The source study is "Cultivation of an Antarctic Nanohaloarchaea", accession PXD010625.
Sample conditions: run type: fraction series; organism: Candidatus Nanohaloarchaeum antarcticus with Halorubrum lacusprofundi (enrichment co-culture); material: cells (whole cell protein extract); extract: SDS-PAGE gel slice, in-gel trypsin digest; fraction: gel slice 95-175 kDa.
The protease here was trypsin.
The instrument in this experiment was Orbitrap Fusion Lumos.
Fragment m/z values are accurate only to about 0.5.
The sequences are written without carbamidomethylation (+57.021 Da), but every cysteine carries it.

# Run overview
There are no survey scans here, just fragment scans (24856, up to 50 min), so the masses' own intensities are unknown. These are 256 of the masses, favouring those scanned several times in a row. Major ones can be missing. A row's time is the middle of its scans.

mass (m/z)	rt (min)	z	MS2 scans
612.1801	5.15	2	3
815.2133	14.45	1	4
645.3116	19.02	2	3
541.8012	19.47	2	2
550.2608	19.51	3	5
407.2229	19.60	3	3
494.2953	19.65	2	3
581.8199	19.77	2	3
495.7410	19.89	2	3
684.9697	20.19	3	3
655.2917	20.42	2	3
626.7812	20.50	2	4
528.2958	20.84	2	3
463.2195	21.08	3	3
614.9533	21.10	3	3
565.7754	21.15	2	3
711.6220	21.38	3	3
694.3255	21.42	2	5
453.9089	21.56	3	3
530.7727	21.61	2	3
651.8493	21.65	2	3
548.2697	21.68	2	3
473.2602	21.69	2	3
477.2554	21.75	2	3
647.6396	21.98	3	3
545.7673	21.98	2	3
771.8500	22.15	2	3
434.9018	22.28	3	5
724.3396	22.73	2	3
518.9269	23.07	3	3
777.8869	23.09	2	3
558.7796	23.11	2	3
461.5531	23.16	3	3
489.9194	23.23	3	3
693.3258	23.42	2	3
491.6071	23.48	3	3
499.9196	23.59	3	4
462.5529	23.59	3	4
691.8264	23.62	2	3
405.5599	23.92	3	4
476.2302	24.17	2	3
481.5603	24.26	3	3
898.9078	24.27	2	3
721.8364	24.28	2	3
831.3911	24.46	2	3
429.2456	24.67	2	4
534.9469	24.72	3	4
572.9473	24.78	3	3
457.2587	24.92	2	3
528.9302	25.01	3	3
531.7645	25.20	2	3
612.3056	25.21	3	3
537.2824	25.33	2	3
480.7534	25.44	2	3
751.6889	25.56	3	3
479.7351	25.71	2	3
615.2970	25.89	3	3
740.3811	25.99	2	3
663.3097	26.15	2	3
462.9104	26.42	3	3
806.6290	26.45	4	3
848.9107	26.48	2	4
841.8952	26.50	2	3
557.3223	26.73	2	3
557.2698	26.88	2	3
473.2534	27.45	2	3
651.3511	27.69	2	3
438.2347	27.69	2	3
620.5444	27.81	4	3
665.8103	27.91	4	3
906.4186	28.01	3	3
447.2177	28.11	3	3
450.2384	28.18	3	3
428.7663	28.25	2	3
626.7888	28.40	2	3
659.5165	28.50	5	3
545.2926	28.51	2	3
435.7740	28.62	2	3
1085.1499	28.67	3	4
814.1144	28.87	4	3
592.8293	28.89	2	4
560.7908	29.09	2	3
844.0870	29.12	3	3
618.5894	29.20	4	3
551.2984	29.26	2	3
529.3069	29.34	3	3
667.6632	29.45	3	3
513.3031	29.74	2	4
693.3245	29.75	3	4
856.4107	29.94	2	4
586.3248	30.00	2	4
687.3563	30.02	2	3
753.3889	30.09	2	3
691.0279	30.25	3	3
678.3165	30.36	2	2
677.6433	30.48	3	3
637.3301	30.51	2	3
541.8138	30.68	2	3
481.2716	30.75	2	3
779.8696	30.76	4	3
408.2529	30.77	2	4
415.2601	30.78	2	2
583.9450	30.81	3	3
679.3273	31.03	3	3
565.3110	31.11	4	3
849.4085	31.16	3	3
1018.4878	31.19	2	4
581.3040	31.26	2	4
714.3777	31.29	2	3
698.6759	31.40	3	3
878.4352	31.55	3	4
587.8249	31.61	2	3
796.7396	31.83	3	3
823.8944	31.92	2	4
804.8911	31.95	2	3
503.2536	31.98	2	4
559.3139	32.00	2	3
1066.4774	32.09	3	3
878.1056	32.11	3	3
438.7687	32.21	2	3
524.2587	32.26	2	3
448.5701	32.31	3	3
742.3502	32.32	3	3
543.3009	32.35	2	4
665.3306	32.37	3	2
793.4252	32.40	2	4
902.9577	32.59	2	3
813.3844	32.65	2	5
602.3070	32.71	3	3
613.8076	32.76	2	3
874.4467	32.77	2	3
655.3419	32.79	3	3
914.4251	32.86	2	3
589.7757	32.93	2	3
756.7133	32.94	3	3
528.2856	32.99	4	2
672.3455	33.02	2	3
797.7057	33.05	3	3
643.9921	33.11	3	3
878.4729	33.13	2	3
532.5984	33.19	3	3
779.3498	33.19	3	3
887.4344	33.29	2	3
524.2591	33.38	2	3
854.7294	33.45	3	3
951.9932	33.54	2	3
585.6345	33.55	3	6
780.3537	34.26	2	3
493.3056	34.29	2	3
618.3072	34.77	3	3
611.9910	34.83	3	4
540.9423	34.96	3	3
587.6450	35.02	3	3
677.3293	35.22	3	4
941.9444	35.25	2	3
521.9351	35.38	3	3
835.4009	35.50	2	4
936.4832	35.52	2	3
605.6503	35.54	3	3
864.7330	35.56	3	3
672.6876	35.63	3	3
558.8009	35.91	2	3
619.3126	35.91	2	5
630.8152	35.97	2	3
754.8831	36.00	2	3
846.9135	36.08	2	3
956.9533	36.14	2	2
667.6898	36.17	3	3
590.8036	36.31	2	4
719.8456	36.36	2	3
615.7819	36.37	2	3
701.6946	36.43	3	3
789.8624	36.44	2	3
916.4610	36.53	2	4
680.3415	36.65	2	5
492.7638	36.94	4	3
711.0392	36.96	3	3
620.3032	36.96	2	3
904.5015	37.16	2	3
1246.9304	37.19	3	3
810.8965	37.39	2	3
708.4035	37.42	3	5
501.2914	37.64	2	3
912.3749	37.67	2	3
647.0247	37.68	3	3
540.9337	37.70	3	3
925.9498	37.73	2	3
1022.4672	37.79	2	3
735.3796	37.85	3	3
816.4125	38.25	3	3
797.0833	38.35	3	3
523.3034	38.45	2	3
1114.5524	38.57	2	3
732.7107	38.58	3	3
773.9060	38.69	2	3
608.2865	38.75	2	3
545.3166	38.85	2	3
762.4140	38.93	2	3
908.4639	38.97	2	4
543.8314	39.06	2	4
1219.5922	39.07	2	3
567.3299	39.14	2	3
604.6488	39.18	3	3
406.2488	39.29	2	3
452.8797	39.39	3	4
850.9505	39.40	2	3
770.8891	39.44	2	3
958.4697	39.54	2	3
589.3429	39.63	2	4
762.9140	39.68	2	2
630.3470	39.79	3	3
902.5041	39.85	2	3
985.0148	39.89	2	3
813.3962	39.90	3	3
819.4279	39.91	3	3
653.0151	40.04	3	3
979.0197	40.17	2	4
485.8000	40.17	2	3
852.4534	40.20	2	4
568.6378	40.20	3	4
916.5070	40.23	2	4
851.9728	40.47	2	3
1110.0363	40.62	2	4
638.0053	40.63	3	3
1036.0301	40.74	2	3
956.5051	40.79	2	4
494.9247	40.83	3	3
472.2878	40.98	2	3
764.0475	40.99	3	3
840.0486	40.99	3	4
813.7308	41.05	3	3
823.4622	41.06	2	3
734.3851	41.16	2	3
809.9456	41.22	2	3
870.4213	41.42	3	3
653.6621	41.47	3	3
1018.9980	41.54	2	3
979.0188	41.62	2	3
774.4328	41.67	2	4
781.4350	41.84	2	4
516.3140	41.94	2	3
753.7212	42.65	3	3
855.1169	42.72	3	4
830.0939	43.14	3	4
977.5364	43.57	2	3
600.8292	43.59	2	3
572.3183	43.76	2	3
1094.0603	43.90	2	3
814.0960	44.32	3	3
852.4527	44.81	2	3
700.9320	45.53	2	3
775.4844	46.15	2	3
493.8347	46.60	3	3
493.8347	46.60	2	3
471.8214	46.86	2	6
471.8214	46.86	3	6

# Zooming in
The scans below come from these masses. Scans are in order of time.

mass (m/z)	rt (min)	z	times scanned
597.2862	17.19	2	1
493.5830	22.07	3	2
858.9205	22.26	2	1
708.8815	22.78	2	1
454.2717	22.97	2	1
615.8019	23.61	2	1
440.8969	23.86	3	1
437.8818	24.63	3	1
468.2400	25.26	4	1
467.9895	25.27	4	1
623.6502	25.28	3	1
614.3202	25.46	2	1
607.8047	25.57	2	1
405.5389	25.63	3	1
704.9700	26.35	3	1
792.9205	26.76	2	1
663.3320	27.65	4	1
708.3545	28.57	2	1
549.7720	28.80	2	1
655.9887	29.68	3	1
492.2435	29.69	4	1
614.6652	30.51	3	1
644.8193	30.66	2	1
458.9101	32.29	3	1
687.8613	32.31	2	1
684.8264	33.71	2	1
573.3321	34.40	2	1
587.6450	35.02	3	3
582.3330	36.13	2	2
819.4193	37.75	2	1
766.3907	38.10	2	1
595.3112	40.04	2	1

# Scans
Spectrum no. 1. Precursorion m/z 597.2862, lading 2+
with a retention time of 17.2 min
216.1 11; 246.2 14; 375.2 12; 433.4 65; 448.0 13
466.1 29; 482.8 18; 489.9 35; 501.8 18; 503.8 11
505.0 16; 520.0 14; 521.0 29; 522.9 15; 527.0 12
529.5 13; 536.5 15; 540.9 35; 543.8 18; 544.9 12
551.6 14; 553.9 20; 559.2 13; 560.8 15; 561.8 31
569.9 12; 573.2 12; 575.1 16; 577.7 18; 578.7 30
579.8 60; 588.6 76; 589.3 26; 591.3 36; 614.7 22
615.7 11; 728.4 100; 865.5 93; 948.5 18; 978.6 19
Fragment assignments: 246.2 y2 +AR, 375.2 y3 +E, 591.3 y5 +TD, 728.4 y6 +H, 865.5 y7 +H, 433.4 y7²⁺, 978.6 y8 +I, 489.9 y8²⁺, 216.1 b2 +NT, 466.1 b4 +IH, 948.5 b8, 588.6 p-H2O²⁺
Likeliest peptide: NTIHHTDEAR
How sure: very strong, 99%

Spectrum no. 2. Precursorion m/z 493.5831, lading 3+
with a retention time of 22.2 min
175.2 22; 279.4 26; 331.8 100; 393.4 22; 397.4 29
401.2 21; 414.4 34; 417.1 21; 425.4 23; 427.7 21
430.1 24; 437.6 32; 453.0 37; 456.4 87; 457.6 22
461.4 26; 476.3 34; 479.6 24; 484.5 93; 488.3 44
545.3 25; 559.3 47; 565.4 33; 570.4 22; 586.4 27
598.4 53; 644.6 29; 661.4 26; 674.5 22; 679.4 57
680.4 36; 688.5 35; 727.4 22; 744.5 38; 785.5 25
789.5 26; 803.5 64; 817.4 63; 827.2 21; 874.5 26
Fragment assignments: -
Likeliest peptide: no confident match

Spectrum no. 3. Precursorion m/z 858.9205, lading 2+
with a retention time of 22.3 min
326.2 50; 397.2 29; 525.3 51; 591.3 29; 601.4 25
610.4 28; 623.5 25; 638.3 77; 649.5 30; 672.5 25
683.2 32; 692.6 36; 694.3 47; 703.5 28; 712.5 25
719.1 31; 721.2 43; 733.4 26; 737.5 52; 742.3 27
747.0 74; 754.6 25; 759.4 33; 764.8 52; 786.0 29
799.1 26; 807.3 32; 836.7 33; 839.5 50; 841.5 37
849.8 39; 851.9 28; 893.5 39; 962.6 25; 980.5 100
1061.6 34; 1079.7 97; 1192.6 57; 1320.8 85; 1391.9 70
Fragment assignments: 591.3 y6, 692.6 y7 +T, 836.7 y9 +SG, 893.5 y10 +G, 980.5 y11 +S, 1079.7 y12 +V, 1192.6 y13 +I, 1320.8 y15 +GA, 1391.9 y16 +A, 326.2 b3 +MGH, 397.2 b4 +A, 525.3 b6 +GA, 638.3 b7 +I, 737.5 b8 +V, 786.0 b18²⁺, 962.6 y11-H2O, 623.5 y14-H2O²⁺, 610.4 a7, 849.8 p-H2O²⁺
Likeliest peptide: MGHAGAIVSGSGTGTAQSK
How sure: very strong, 99%

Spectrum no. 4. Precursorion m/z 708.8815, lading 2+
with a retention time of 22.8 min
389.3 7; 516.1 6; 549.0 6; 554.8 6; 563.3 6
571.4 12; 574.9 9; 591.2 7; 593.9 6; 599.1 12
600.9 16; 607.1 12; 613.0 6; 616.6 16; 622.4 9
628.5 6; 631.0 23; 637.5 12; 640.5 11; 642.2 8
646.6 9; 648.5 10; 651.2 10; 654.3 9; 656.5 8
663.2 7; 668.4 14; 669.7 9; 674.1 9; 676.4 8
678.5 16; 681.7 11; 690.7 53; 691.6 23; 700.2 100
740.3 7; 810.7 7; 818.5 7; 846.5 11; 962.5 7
Fragment assignments: 389.3 y3 +TLR, 846.5 y7, 631.0 y11²⁺, 571.4 b5, 668.4 b6-H2O, 700.2 p-H2O²⁺
Likeliest peptide: RLVSDDRADTLR
How sure: very weak, 30%

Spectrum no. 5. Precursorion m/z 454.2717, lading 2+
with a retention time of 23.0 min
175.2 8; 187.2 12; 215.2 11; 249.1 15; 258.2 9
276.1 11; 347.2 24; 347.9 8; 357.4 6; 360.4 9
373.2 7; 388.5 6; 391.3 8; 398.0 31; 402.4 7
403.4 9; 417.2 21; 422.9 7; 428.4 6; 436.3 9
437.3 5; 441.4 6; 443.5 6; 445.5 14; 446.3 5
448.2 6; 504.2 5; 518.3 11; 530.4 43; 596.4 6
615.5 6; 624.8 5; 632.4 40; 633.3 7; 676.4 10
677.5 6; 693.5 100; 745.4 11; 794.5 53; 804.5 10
Fragment assignments: -
Likeliest peptide: no peptide assigned

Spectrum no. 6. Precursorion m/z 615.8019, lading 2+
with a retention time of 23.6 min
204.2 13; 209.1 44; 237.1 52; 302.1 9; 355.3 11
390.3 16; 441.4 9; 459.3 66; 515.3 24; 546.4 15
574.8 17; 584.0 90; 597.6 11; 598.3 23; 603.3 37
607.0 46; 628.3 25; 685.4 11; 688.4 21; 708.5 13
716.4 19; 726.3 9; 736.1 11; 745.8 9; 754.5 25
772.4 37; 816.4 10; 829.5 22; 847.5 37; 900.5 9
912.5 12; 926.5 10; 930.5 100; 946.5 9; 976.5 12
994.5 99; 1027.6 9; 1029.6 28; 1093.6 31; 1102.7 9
Fragment assignments: 204.2 y2 +GK, 459.3 y5 +PGT, 546.4 y6 +S, 603.3 y7 +G, 302.1 y7²⁺, 716.4 y8 +I, 847.5 y9 +M, 994.5 y10 +M(ox), 1093.6 y11 +V, 237.1 b2 +HV, 515.3 b4 +M(ox)M, 628.3 b5 +I, 685.4 b6 +G, 772.4 b7 +S, 926.5 b9 +PG, 1027.6 b10 +T, 441.4 y5-H2O, 829.5 y9-H2O, 976.5 y10-H2O, 754.5 b7-H2O, 209.1 a2, 607.0 p-H2O²⁺
Likeliest peptide: HVM(ox)MIGSPGTGK
How sure: strong, 90%
Lower-ranked matches: HVMM(ox)IGSPGTGK - very weak, 5%

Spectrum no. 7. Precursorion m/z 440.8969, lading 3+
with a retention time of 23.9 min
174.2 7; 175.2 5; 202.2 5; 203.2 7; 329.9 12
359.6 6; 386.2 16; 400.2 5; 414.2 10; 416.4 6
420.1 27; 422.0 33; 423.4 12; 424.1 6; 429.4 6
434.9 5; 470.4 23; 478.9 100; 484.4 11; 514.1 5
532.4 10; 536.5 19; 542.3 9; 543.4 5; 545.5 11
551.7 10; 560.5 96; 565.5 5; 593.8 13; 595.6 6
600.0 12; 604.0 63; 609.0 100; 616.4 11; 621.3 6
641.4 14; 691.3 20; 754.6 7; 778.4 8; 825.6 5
Fragment assignments: 329.9 y5²⁺, 386.2 y6²⁺ +L, 422.0 y7²⁺ +A, 478.9 y8²⁺ +N, 560.5 y9²⁺ +Y, 604.0 y10²⁺ +S, 202.2 b2 +NS, 542.3 y4-NH3, 641.4 y5-NH3, 825.6 y7-NH3, 174.2 a2
Likeliest peptide: NSYNALVNNRR
How sure: very strong, 99%

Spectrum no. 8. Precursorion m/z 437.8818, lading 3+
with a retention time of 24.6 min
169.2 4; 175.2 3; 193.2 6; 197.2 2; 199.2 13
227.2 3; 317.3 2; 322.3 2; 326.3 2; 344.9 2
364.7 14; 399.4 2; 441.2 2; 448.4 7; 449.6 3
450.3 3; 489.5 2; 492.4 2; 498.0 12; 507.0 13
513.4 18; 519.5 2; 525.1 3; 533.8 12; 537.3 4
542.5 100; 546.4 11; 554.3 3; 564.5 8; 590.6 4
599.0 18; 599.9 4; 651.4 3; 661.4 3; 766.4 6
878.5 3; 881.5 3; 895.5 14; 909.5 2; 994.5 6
Fragment assignments: 175.2 y1 +R, 322.3 y2 +F, 450.3 y3 +K, 537.3 y4 +S, 651.4 y5 +N, 326.3 y5²⁺, 766.4 y6 +D, 895.5 y7 +E, 448.4 y7²⁺, 994.5 y8 +V, 498.0 y8²⁺, 546.4 y9²⁺ +P, 364.7 y9³⁺, 661.4 b6, 317.3 y5-H2O²⁺, 878.5 y7-NH3, 193.2 a2
Likeliest peptide: GYPVEDNSKFR
How sure: very strong, 99%

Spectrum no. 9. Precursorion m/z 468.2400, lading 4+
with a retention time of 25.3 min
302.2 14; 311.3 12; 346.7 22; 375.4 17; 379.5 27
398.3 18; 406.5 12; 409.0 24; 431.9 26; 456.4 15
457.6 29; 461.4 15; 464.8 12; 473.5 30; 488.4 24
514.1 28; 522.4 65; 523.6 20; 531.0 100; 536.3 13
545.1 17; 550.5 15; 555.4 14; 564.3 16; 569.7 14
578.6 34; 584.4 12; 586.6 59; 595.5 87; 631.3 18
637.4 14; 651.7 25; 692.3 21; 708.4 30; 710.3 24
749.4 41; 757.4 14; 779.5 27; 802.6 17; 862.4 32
Fragment assignments: 456.4 y4, 555.4 y5 +V, 692.3 y6 +H, 749.4 y7 +G, 375.4 y7²⁺, 862.4 y8 +I, 431.9 y8²⁺, 488.4 y9²⁺ +I, 637.4 y12²⁺ +NLA, 710.3 b6
Likeliest peptide: SDQHQNLAIIGHVDHGK via the M+1 peak
How sure: very strong, 99%

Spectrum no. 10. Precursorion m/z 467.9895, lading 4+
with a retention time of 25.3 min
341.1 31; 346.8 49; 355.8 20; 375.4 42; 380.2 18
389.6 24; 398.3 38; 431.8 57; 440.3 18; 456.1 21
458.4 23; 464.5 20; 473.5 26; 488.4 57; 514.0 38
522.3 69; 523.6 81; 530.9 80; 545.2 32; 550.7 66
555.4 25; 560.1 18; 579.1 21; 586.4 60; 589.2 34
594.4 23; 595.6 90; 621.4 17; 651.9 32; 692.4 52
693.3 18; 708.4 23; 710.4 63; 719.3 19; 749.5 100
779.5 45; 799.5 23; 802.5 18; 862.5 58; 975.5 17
Fragment assignments: 341.1 y3 +HGK, 555.4 y5 +VD, 692.4 y6 +H, 749.5 y7 +G, 375.4 y7²⁺, 862.5 y8 +I, 431.8 y8²⁺, 975.5 y9 +I, 488.4 y9²⁺, 514.0 y14³⁺, 710.4 b6, 355.8 b6²⁺, 693.3 y6 iso1
Likeliest peptide: SDQHQNLAIIGHVDHGK
How sure: very strong, 99%

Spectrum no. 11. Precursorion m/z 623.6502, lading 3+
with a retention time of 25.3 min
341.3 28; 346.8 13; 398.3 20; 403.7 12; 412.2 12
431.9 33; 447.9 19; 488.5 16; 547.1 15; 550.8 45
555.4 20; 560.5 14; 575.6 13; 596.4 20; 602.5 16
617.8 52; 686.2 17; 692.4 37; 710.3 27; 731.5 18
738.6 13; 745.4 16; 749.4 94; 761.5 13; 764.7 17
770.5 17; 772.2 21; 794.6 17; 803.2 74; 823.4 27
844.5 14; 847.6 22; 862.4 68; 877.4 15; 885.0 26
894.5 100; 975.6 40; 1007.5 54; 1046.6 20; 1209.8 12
The same neutral mass as scan 10, in a different charge state and at about the same time. Recurring here: that scan's b6, y3, y5, y6, y7, y8²⁺, y9 and y9²⁺.
Fragment assignments: 341.3 y3 +HGK, 555.4 y5 +VD, 692.4 y6 +H, 749.4 y7 +G, 431.9 y8²⁺ +I, 975.6 y9 +I, 488.5 y9²⁺, 1046.6 y10 +A, 596.4 b5, 710.3 b6 +N, 823.4 b7 +L, 412.2 b7²⁺, 894.5 b8 +A, 447.9 b8²⁺, 1007.5 b9 +I, 731.5 y7-H2O, 844.5 y8-H2O, 877.4 b8-NH3, 346.8 y6²⁺ or b6-H2O²⁺, 617.8 p-H2O³⁺
Likeliest peptide: SDQHQNLAIIGHVDHGK
How sure: very strong, 99%

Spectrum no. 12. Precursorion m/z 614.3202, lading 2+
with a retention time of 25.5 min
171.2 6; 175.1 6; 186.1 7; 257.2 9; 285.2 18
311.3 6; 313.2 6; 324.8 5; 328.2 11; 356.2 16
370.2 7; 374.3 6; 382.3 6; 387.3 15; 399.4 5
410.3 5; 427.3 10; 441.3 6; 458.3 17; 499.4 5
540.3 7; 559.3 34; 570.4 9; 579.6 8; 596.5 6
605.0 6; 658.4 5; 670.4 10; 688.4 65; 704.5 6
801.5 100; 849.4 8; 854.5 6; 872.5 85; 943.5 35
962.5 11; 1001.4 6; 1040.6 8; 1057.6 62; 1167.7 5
Fragment assignments: 175.1 y1 +R, 387.3 y3 +PD, 458.3 y4 +A, 559.3 y5 +T, 688.4 y6 +E, 801.5 y7 +L, 872.5 y8 +A, 943.5 y9 +A, 1057.6 y10 +N, 171.2 b2 +AV, 285.2 b3 +N, 356.2 b4 +A, 427.3 b5 +A, 540.3 b6 +L, 370.2 y3-NH3, 441.3 y4-NH3, 670.4 y6-H2O, 854.5 y8-H2O, 1040.6 y10-NH3, 410.3 b5-NH3, 257.2 a3, 328.2 a4, 399.4 a5
Likeliest peptide: AVNAALETAPDR
How sure: very strong, 99%

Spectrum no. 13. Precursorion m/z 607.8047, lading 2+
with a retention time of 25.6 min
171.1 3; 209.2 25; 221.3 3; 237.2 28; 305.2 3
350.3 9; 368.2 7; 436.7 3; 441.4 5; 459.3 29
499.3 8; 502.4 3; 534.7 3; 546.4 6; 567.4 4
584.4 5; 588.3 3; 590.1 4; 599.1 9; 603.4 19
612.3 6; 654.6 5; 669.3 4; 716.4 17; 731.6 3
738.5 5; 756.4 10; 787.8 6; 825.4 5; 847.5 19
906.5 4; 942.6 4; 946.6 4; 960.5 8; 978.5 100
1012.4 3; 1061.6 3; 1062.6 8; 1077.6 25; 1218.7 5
Relative to scan 6, this peptide measures about 15.99 Da lighter. Shared peaks include that scan's b2, y5, y6, y7, y8 and y9. Shifted by that mass: that scan's b4 to 499.3, b5 to 612.3, b6 to 669.3, b7 to 756.4, y10 to 978.5.
Fragment assignments: 305.2 y3 +TGK, 459.3 y5 +PG, 546.4 y6 +S, 603.4 y7 +G, 716.4 y8 +I, 847.5 y9 +M, 978.5 y10 +M, 1077.6 y11 +V, 237.2 b2 +HV, 368.2 b3 +M, 499.3 b4 +M, 612.3 b5 +I, 669.3 b6 +G, 756.4 b7 +S, 441.4 y5-H2O, 960.5 y10-H2O, 350.3 b3-H2O, 738.5 b7-H2O, 209.2 a2, 584.4 a5, 825.4 a8, 599.1 p-H2O²⁺
Likeliest peptide: HVMMIGSPGTGK
How sure: very strong, 99%

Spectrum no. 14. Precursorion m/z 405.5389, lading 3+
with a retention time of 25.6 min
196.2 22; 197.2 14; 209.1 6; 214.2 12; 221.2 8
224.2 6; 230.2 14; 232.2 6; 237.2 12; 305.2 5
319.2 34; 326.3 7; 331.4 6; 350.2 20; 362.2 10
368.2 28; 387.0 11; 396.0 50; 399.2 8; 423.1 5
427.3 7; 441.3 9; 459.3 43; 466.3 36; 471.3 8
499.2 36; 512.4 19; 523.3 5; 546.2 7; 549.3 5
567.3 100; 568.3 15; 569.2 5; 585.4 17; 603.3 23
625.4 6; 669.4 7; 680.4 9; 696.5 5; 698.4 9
The same neutral mass as scan 13, in a different charge state and at about the same time. Recurring here: that scan's b2, b3, b4, b6, y3, y5, y6 and y7.
Fragment assignments: 305.2 y3 +TGK, 362.2 y4 +G, 459.3 y5 +P, 230.2 y5²⁺, 546.2 y6 +S, 603.3 y7 +G, 237.2 b2 +HV, 368.2 b3 +M, 499.2 b4 +M, 669.4 b6 +IG, 427.3 b8²⁺ +SP, 441.3 y5-H2O, 585.4 y7-H2O, 698.4 y8-H2O, 326.3 b6-H2O²⁺, 209.1 a2
Likeliest peptide: HVMMIGSPGTGK
How sure: very strong, 99%

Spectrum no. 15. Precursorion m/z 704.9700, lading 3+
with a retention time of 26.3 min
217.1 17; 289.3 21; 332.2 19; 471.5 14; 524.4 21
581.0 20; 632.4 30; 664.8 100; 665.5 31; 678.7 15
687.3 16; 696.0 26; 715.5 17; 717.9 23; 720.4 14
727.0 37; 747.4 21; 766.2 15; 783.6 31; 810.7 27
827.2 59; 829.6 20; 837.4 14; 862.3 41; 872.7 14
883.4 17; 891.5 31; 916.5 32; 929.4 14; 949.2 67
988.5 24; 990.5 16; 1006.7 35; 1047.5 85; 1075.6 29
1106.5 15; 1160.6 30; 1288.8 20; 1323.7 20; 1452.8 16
Fragment assignments: 289.3 y2 +NR, 632.4 y6, 747.4 y7 +D, 862.3 y8 +D, 990.5 y9 +K, 1047.5 y10 +G, 524.4 y10²⁺, 1160.6 y11 +I, 581.0 y11²⁺, 1323.7 y12 +Y, 1452.8 y13 +E, 727.0 y13²⁺, 783.6 y14²⁺ +I, 891.5 y16²⁺ +ES, 949.2 y17²⁺ +D, 1006.7 y18²⁺ +D, 217.1 b2 +TD, 332.2 b3 +D, 717.9 y13-H2O²⁺, 827.2 y15²⁺ or b15²⁺
Likeliest peptide: TDDESIEYIGKDDGNGDNR
How sure: very strong, 99%

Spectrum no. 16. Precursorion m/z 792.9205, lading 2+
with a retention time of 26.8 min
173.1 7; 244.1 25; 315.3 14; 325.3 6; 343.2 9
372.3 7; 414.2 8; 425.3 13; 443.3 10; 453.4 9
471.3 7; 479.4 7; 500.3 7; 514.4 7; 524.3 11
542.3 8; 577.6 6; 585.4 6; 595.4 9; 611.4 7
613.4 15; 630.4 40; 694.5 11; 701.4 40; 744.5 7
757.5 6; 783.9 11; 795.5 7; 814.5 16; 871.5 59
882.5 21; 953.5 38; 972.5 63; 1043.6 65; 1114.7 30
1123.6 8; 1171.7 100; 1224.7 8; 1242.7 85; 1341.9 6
Fragment assignments: 630.4 y6, 701.4 y7 +A, 814.5 y8 +I, 871.5 y9 +G, 972.5 y10 +T, 1043.6 y11 +A, 1114.7 y12 +A, 1171.7 y13 +G, 1242.7 y14 +A, 1341.9 y15 +V, 173.1 b2 +TA, 244.1 b3 +A, 343.2 b4 +V, 414.2 b5 +A, 471.3 b6 +G, 542.3 b7 +A, 613.4 b8 +A, 1224.7 y14-H2O, 325.3 b4-H2O, 453.4 b6-H2O, 524.3 b7-H2O, 595.4 b8-H2O, 315.3 a4, 443.3 a6, 514.4 a7, 585.4 a8, 783.9 p-H2O²⁺
Likeliest peptide: TAAVAGAATGIAPGETAR
How sure: very strong, 99%

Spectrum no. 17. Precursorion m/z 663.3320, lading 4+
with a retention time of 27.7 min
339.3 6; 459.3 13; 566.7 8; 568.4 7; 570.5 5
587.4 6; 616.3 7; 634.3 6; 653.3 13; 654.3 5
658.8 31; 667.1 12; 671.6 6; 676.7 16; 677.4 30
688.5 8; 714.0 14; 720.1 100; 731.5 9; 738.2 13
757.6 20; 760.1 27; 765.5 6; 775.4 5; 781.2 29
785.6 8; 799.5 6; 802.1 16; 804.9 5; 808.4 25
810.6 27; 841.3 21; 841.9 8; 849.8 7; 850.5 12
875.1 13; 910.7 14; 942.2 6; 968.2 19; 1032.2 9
Fragment assignments: -
Likeliest peptide: not identified

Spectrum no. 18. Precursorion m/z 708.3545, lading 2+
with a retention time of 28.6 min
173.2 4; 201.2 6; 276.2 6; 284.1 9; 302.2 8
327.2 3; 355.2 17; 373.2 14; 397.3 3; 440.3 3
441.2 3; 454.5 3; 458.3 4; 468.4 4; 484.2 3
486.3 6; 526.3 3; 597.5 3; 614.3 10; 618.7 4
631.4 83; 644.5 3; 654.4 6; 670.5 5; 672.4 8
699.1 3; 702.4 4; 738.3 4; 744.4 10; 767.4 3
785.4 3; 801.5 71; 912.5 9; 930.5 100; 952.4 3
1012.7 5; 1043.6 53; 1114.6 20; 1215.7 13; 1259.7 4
Fragment assignments: 276.2 y2 +TR, 631.4 y5 +PEE, 744.4 y6 +I, 801.5 y7 +G, 930.5 y8 +E, 1043.6 y9 +I, 1114.6 y10 +A, 1215.7 y11 +T, 201.2 b2 +AE, 302.2 b3 +T, 373.2 b4 +A, 486.3 b5 +I, 672.4 b7 +EG, 785.4 b8 +I, 614.3 y5-NH3, 912.5 y8-H2O, 284.1 b3-H2O, 355.2 b4-H2O, 468.4 b5-H2O, 597.5 b6-H2O, 654.4 b7-H2O, 767.4 b8-H2O, 173.2 a2, 458.3 a5, 644.5 a7
Likeliest peptide: AETAIEGIPEETR
How sure: very strong, 99%

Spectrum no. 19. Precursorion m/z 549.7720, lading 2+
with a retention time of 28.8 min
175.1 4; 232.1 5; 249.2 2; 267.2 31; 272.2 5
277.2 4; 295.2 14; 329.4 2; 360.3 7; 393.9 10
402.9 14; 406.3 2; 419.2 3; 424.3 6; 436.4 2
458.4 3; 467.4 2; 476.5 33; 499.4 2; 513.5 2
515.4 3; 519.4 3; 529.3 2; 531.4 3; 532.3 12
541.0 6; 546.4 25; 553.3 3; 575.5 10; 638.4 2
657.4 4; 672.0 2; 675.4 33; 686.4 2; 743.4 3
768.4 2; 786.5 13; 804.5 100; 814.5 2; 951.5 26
Fragment assignments: 175.1 y1 +R, 232.1 y2 +G, 360.3 y3 +K, 546.4 y4 +W, 675.4 y5 +E, 804.5 y6 +E, 402.9 y6²⁺, 951.5 y7 +F, 476.5 y7²⁺, 295.2 b2 +FF, 424.3 b3 +E, 553.3 b4 +E, 529.3 y4-NH3, 657.4 y5-H2O, 786.5 y6-H2O, 393.9 y6-H2O²⁺, 277.2 b2-H2O, 406.3 b3-H2O, 267.2 a2
Likeliest peptide: FFEEWKGR
How sure: very strong, 99%

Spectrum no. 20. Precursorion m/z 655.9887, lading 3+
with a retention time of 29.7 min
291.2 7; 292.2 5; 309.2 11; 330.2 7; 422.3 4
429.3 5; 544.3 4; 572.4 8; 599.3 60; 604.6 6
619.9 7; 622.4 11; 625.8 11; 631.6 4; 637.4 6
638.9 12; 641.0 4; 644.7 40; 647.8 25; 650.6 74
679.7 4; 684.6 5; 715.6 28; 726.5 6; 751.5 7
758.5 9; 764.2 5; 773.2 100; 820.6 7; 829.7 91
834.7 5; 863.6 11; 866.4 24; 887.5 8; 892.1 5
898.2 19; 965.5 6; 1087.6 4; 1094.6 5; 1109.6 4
Fragment assignments: 572.4 y5, 758.5 y6 +W, 887.5 y7 +E, 1087.6 y9 +AE, 544.3 y9²⁺, 622.4 y10²⁺ +R, 715.6 y12²⁺ +AD, 773.2 y13²⁺ +D, 829.7 y14²⁺ +I, 898.2 y15²⁺ +H, 599.3 y15³⁺, 309.2 b3 +GNH, 422.3 b4 +I, 726.5 b13²⁺, 820.6 y14-H2O²⁺, 291.2 b3-H2O
Likeliest peptide: GNHIDADRAEEWGLINR
How sure: very strong, 99%

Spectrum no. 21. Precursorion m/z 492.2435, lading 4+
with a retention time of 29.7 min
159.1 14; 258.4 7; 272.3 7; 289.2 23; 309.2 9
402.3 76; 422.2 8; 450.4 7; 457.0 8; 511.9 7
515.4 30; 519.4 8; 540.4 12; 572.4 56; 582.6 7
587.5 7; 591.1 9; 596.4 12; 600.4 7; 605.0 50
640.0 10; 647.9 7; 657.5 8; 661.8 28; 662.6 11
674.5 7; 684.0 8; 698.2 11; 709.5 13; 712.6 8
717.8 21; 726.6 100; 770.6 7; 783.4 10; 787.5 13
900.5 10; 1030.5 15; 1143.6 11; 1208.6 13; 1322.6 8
The same neutral mass as scan 20, at another charge and at about the same time. Recurring here: scan 20's b3, b4, b13²⁺ and y5.
Fragment assignments: 289.2 y2 +NR, 402.3 y3 +I, 515.4 y4 +L, 258.4 y4²⁺, 572.4 y5 +G, 309.2 b3 +GNH, 422.2 b4 +I, 540.4 b10²⁺, 1208.6 b11 +E, 605.0 b11²⁺, 698.2 b12²⁺ +W, 726.6 b13²⁺ +G, 272.3 y2-NH3, 159.1 immonium W
Likeliest peptide: GNHIDADRAEEWGLINR
How sure: very strong, 99%

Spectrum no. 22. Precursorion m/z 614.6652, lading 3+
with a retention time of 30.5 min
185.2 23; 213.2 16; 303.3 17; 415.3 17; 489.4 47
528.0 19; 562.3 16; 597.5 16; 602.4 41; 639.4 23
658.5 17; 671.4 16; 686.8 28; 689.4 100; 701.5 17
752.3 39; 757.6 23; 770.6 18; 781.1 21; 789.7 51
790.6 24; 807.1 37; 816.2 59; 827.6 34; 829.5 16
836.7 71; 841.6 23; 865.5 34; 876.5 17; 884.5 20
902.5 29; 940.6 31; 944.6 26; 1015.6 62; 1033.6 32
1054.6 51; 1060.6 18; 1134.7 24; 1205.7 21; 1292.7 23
Fragment assignments: 303.3 y3 +GAR, 489.4 y5 +AD, 602.4 y6 +I, 689.4 y7 +S, 902.5 y9 +NV, 757.6 y14²⁺, 836.7 y16²⁺ +GT, 841.6 b8, 940.6 b9 +V, 1054.6 b10 +N, 528.0 b10²⁺, 671.4 y7-H2O, 827.6 y16-H2O²⁺, 770.6 b15²⁺ or y8-H2O
Likeliest peptide: GLGTIRQDVNVSIADGAR
How sure: very strong, 99%

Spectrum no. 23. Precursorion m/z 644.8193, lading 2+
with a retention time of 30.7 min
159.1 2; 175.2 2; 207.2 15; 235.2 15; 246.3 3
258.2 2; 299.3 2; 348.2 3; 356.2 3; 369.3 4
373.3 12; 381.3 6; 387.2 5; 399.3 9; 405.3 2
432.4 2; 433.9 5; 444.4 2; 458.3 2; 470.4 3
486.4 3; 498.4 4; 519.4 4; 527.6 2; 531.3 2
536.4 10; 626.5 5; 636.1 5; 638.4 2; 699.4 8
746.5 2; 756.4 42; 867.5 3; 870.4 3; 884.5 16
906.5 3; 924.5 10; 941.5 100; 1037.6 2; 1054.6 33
Fragment assignments: 175.2 y1 +R, 373.3 y3 +PT, 536.4 y4 +Y, 699.4 y5 +Y, 756.4 y6 +G, 884.5 y7 +Q, 941.5 y8 +G, 1054.6 y9 +I, 235.2 b2 +SF, 348.2 b3 +I, 405.3 b4 +G, 258.2 y2-H2O, 356.2 y3-NH3, 867.5 y7-NH3, 433.9 y7-H2O²⁺, 924.5 y8-NH3, 1037.6 y9-NH3, 387.2 b4-H2O, 207.2 a2
Likeliest peptide: SFIGQGYYPTR
How sure: very strong, 99%

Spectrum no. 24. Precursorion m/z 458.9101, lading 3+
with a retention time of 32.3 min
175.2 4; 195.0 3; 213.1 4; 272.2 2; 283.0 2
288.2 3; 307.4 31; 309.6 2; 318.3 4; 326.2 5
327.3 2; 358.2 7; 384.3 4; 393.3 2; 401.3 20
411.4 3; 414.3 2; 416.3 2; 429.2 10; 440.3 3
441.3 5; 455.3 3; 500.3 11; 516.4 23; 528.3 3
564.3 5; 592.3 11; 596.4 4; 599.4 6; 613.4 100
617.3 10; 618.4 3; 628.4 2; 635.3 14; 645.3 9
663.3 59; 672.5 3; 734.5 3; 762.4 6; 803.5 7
Fragment assignments: 175.2 y1 +R, 288.2 y2 +I, 401.3 y3 +L, 516.4 y4 +D, 613.4 y5 +P, 307.4 y5²⁺, 195.0 b2 +GH, 358.2 b3 +Y, 429.2 b4 +A, 592.3 b5 +Y, 663.3 b6 +A, 762.4 b7 +V, 500.3 y9-H2O²⁺, 645.3 b6-H2O, 564.3 a5, 635.3 a6
Likeliest peptide: GHYAYAVPDLIR
How sure: very strong, 99%

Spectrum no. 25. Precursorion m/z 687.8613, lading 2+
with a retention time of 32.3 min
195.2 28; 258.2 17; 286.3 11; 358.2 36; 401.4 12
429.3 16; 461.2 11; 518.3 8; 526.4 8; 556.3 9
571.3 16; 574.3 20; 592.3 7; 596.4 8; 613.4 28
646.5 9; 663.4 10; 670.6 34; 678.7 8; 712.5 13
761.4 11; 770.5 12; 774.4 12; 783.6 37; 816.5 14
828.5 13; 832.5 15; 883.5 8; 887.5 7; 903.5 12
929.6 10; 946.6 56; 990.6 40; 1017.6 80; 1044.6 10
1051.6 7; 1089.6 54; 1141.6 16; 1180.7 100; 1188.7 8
Same neutral mass as scan 24, at another charge and at about the same time. Recurring here: that scan's b2, b3, b4, b5, b6, y3 and y5.
Fragment assignments: 401.4 y3 +LIR, 613.4 y5 +PD, 712.5 y6 +V, 783.6 y7 +A, 946.6 y8 +Y, 1017.6 y9 +A, 1180.7 y10 +Y, 195.2 b2 +GH, 358.2 b3 +Y, 429.3 b4 +A, 592.3 b5 +Y, 663.4 b6 +A, 596.4 y5-NH3, 929.6 y8-NH3, 574.3 b5-H2O
Likeliest peptide: GHYAYAVPDLIR
How sure: very strong, 99%

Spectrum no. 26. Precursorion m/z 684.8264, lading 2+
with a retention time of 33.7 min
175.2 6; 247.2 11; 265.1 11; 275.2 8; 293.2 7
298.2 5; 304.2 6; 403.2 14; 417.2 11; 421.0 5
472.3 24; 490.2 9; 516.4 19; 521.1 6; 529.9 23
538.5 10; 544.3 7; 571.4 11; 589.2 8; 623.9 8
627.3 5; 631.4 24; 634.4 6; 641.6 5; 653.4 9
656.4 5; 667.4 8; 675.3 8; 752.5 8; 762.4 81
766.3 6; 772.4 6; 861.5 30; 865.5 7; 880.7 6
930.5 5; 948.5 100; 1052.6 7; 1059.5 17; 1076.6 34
Fragment assignments: 175.2 y1 +R, 304.2 y2 +E, 417.2 y3 +I, 516.4 y4 +V, 631.4 y5 +D, 762.4 y6 +M, 861.5 y7 +V, 948.5 y8 +S, 1076.6 y9 +Q, 293.2 b2 +EY, 930.5 y8-H2O, 1059.5 y9-NH3, 529.9 y9-H2O²⁺, 275.2 b2-H2O, 403.2 b3-H2O, 490.2 b4-H2O, 589.2 b5-H2O, 265.1 a2
Likeliest peptide: EYQSVMDVIER
How sure: very strong, 99%

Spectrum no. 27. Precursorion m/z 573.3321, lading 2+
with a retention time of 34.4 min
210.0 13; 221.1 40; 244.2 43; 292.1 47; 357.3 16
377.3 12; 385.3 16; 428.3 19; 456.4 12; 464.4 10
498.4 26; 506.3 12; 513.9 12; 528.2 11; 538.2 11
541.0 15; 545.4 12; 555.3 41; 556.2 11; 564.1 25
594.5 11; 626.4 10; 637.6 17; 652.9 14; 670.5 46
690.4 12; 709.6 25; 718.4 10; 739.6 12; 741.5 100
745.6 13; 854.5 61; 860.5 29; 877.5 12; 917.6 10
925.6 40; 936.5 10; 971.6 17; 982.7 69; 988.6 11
Fragment assignments: 244.2 y2 +PK, 357.3 y3 +L, 456.4 y4 +V, 555.3 y5 +V, 670.5 y6 +D, 741.5 y7 +A, 854.5 y8 +L, 925.6 y9 +A, 982.7 y10 +G, 221.1 b2 +YG, 292.1 b3 +A, 690.4 b7, 377.3 a4, 971.6 a10, 556.2 y5 iso1
Likeliest peptide: YGALADVVLPK
How sure: very strong, 99%

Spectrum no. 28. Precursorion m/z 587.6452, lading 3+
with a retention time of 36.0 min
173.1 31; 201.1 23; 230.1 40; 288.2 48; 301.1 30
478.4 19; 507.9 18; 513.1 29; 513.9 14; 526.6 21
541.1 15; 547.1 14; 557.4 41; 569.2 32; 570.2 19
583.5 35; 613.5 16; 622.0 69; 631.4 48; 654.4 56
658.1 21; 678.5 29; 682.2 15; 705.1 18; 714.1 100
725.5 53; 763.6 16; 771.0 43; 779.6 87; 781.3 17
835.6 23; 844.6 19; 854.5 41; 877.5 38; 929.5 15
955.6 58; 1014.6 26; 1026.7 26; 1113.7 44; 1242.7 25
Fragment assignments: -
Likeliest peptide: no confident match

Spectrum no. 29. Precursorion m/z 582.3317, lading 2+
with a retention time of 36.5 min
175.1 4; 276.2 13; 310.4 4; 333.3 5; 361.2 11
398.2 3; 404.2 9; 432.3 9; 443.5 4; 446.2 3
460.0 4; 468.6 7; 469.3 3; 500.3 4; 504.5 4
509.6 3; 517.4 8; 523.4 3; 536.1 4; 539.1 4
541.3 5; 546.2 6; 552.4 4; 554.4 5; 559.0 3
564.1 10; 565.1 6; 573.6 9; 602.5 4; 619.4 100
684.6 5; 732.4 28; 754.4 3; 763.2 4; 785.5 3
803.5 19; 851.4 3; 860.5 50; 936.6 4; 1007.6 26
Fragment assignments: 175.1 y1 +R, 619.4 y5, 310.4 y5²⁺, 732.4 y6 +I, 803.5 y7 +A, 860.5 y8 +G, 1007.6 y9 +F, 361.2 b4, 432.3 b5 +A, 602.5 y5-NH3, 785.5 y7-H2O, 276.2 a3, 333.3 a4, 404.2 a5, 517.4 a6, 573.6 p-H2O²⁺
Likeliest peptide: GVFGAIPYAIR
How sure: very strong, 99%

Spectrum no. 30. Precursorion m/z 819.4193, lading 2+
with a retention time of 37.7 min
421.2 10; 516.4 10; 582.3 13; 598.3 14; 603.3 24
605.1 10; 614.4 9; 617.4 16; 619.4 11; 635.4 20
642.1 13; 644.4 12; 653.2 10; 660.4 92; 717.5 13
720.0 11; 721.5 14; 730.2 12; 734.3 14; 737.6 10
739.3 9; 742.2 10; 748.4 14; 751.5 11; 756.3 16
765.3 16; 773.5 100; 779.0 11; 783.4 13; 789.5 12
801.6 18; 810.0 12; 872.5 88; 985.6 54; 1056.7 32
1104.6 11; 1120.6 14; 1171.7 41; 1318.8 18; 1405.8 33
Fragment assignments: 603.3 y7, 660.4 y8 +G, 773.5 y9 +I, 872.5 y10 +V, 985.6 y11 +L, 1056.7 y12 +A, 1171.7 y13 +D, 1318.8 y14 +F, 1405.8 y15 +S, 582.3 b5, 653.2 b6 +A, 635.4 b6-H2O, 748.4 b7-H2O
Likeliest peptide: TMSFDALVIGGGGSGLR
How sure: very strong, 99%

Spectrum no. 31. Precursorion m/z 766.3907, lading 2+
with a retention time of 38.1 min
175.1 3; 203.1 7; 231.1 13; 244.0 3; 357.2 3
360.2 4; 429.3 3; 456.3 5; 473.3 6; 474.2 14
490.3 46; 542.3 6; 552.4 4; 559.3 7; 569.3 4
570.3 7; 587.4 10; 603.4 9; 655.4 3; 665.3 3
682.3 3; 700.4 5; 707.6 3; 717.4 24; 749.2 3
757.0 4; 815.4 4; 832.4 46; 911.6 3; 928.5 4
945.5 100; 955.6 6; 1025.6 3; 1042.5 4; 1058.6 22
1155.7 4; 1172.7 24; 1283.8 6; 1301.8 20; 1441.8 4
Fragment assignments: 175.1 y1 +R, 490.3 y4 +PFA, 603.4 y5 +I, 717.4 y6 +N, 832.4 y7 +D, 945.5 y8 +L, 1058.6 y9 +I, 1172.7 y10 +N, 1301.8 y11 +E, 231.1 b2 +TE, 360.2 b3 +E, 474.2 b4 +N, 587.4 b5 +I, 1042.5 b9, 928.5 y8-NH3, 1155.7 y10-NH3, 1283.8 y11-H2O, 456.3 b4-H2O, 569.3 b5-H2O, 570.3 b5-NH3, 682.3 b6-H2O, 911.6 b8-H2O, 1025.6 b9-NH3, 203.1 a2, 559.3 a5
Likeliest peptide: TEENILDNIPFAR
How sure: very strong, 99%

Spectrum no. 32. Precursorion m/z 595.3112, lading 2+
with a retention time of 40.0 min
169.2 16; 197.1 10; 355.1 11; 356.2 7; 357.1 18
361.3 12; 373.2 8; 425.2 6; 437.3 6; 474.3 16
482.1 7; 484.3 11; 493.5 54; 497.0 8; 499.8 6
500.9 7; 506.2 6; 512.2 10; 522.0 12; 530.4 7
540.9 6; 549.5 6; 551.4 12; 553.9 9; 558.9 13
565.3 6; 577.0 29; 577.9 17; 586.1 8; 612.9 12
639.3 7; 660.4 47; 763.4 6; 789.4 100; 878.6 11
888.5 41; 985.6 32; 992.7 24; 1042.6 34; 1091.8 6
Fragment assignments: 361.3 y2 +WR, 474.3 y3 +I, 660.4 y4 +W, 789.4 y5 +E, 888.5 y6 +V, 985.6 y7 +P, 493.5 y7²⁺, 1042.6 y8 +G, 522.0 y8²⁺, 530.4 b5, 373.2 a4
Likeliest peptide: FGPVEWIWR
How sure: very strong, 99%

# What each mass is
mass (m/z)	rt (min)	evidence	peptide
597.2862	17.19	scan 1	NTIHHTDEAR
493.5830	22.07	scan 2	not assigned
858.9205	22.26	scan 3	MGHAGAIVSGSGTGTAQSK
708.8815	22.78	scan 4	RLVSDDRADTLR (only a guess)
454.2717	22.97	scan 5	not assigned
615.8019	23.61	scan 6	HVM(ox)MIGSPGTGK (site uncertain)
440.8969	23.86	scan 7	NSYNALVNNRR
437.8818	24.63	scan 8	GYPVEDNSKFR
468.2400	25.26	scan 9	SDQHQNLAIIGHVDHGK via the M+1 peak
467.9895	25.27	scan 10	SDQHQNLAIIGHVDHGK
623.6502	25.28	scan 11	SDQHQNLAIIGHVDHGK
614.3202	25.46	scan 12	AVNAALETAPDR
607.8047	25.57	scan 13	HVMMIGSPGTGK
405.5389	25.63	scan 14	HVMMIGSPGTGK
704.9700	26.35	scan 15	TDDESIEYIGKDDGNGDNR
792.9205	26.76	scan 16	TAAVAGAATGIAPGETAR
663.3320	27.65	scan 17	not assigned
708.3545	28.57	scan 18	AETAIEGIPEETR
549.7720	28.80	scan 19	FFEEWKGR
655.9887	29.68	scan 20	GNHIDADRAEEWGLINR
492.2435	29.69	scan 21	GNHIDADRAEEWGLINR
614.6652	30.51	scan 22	GLGTIRQDVNVSIADGAR
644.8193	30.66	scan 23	SFIGQGYYPTR
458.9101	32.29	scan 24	GHYAYAVPDLIR
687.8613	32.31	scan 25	GHYAYAVPDLIR
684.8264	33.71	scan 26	EYQSVMDVIER
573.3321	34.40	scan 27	YGALADVVLPK
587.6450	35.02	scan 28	not assigned
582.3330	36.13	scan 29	GVFGAIPYAIR
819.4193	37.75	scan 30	TMSFDALVIGGGGSGLR
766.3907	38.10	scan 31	TEENILDNIPFAR
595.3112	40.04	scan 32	FGPVEWIWR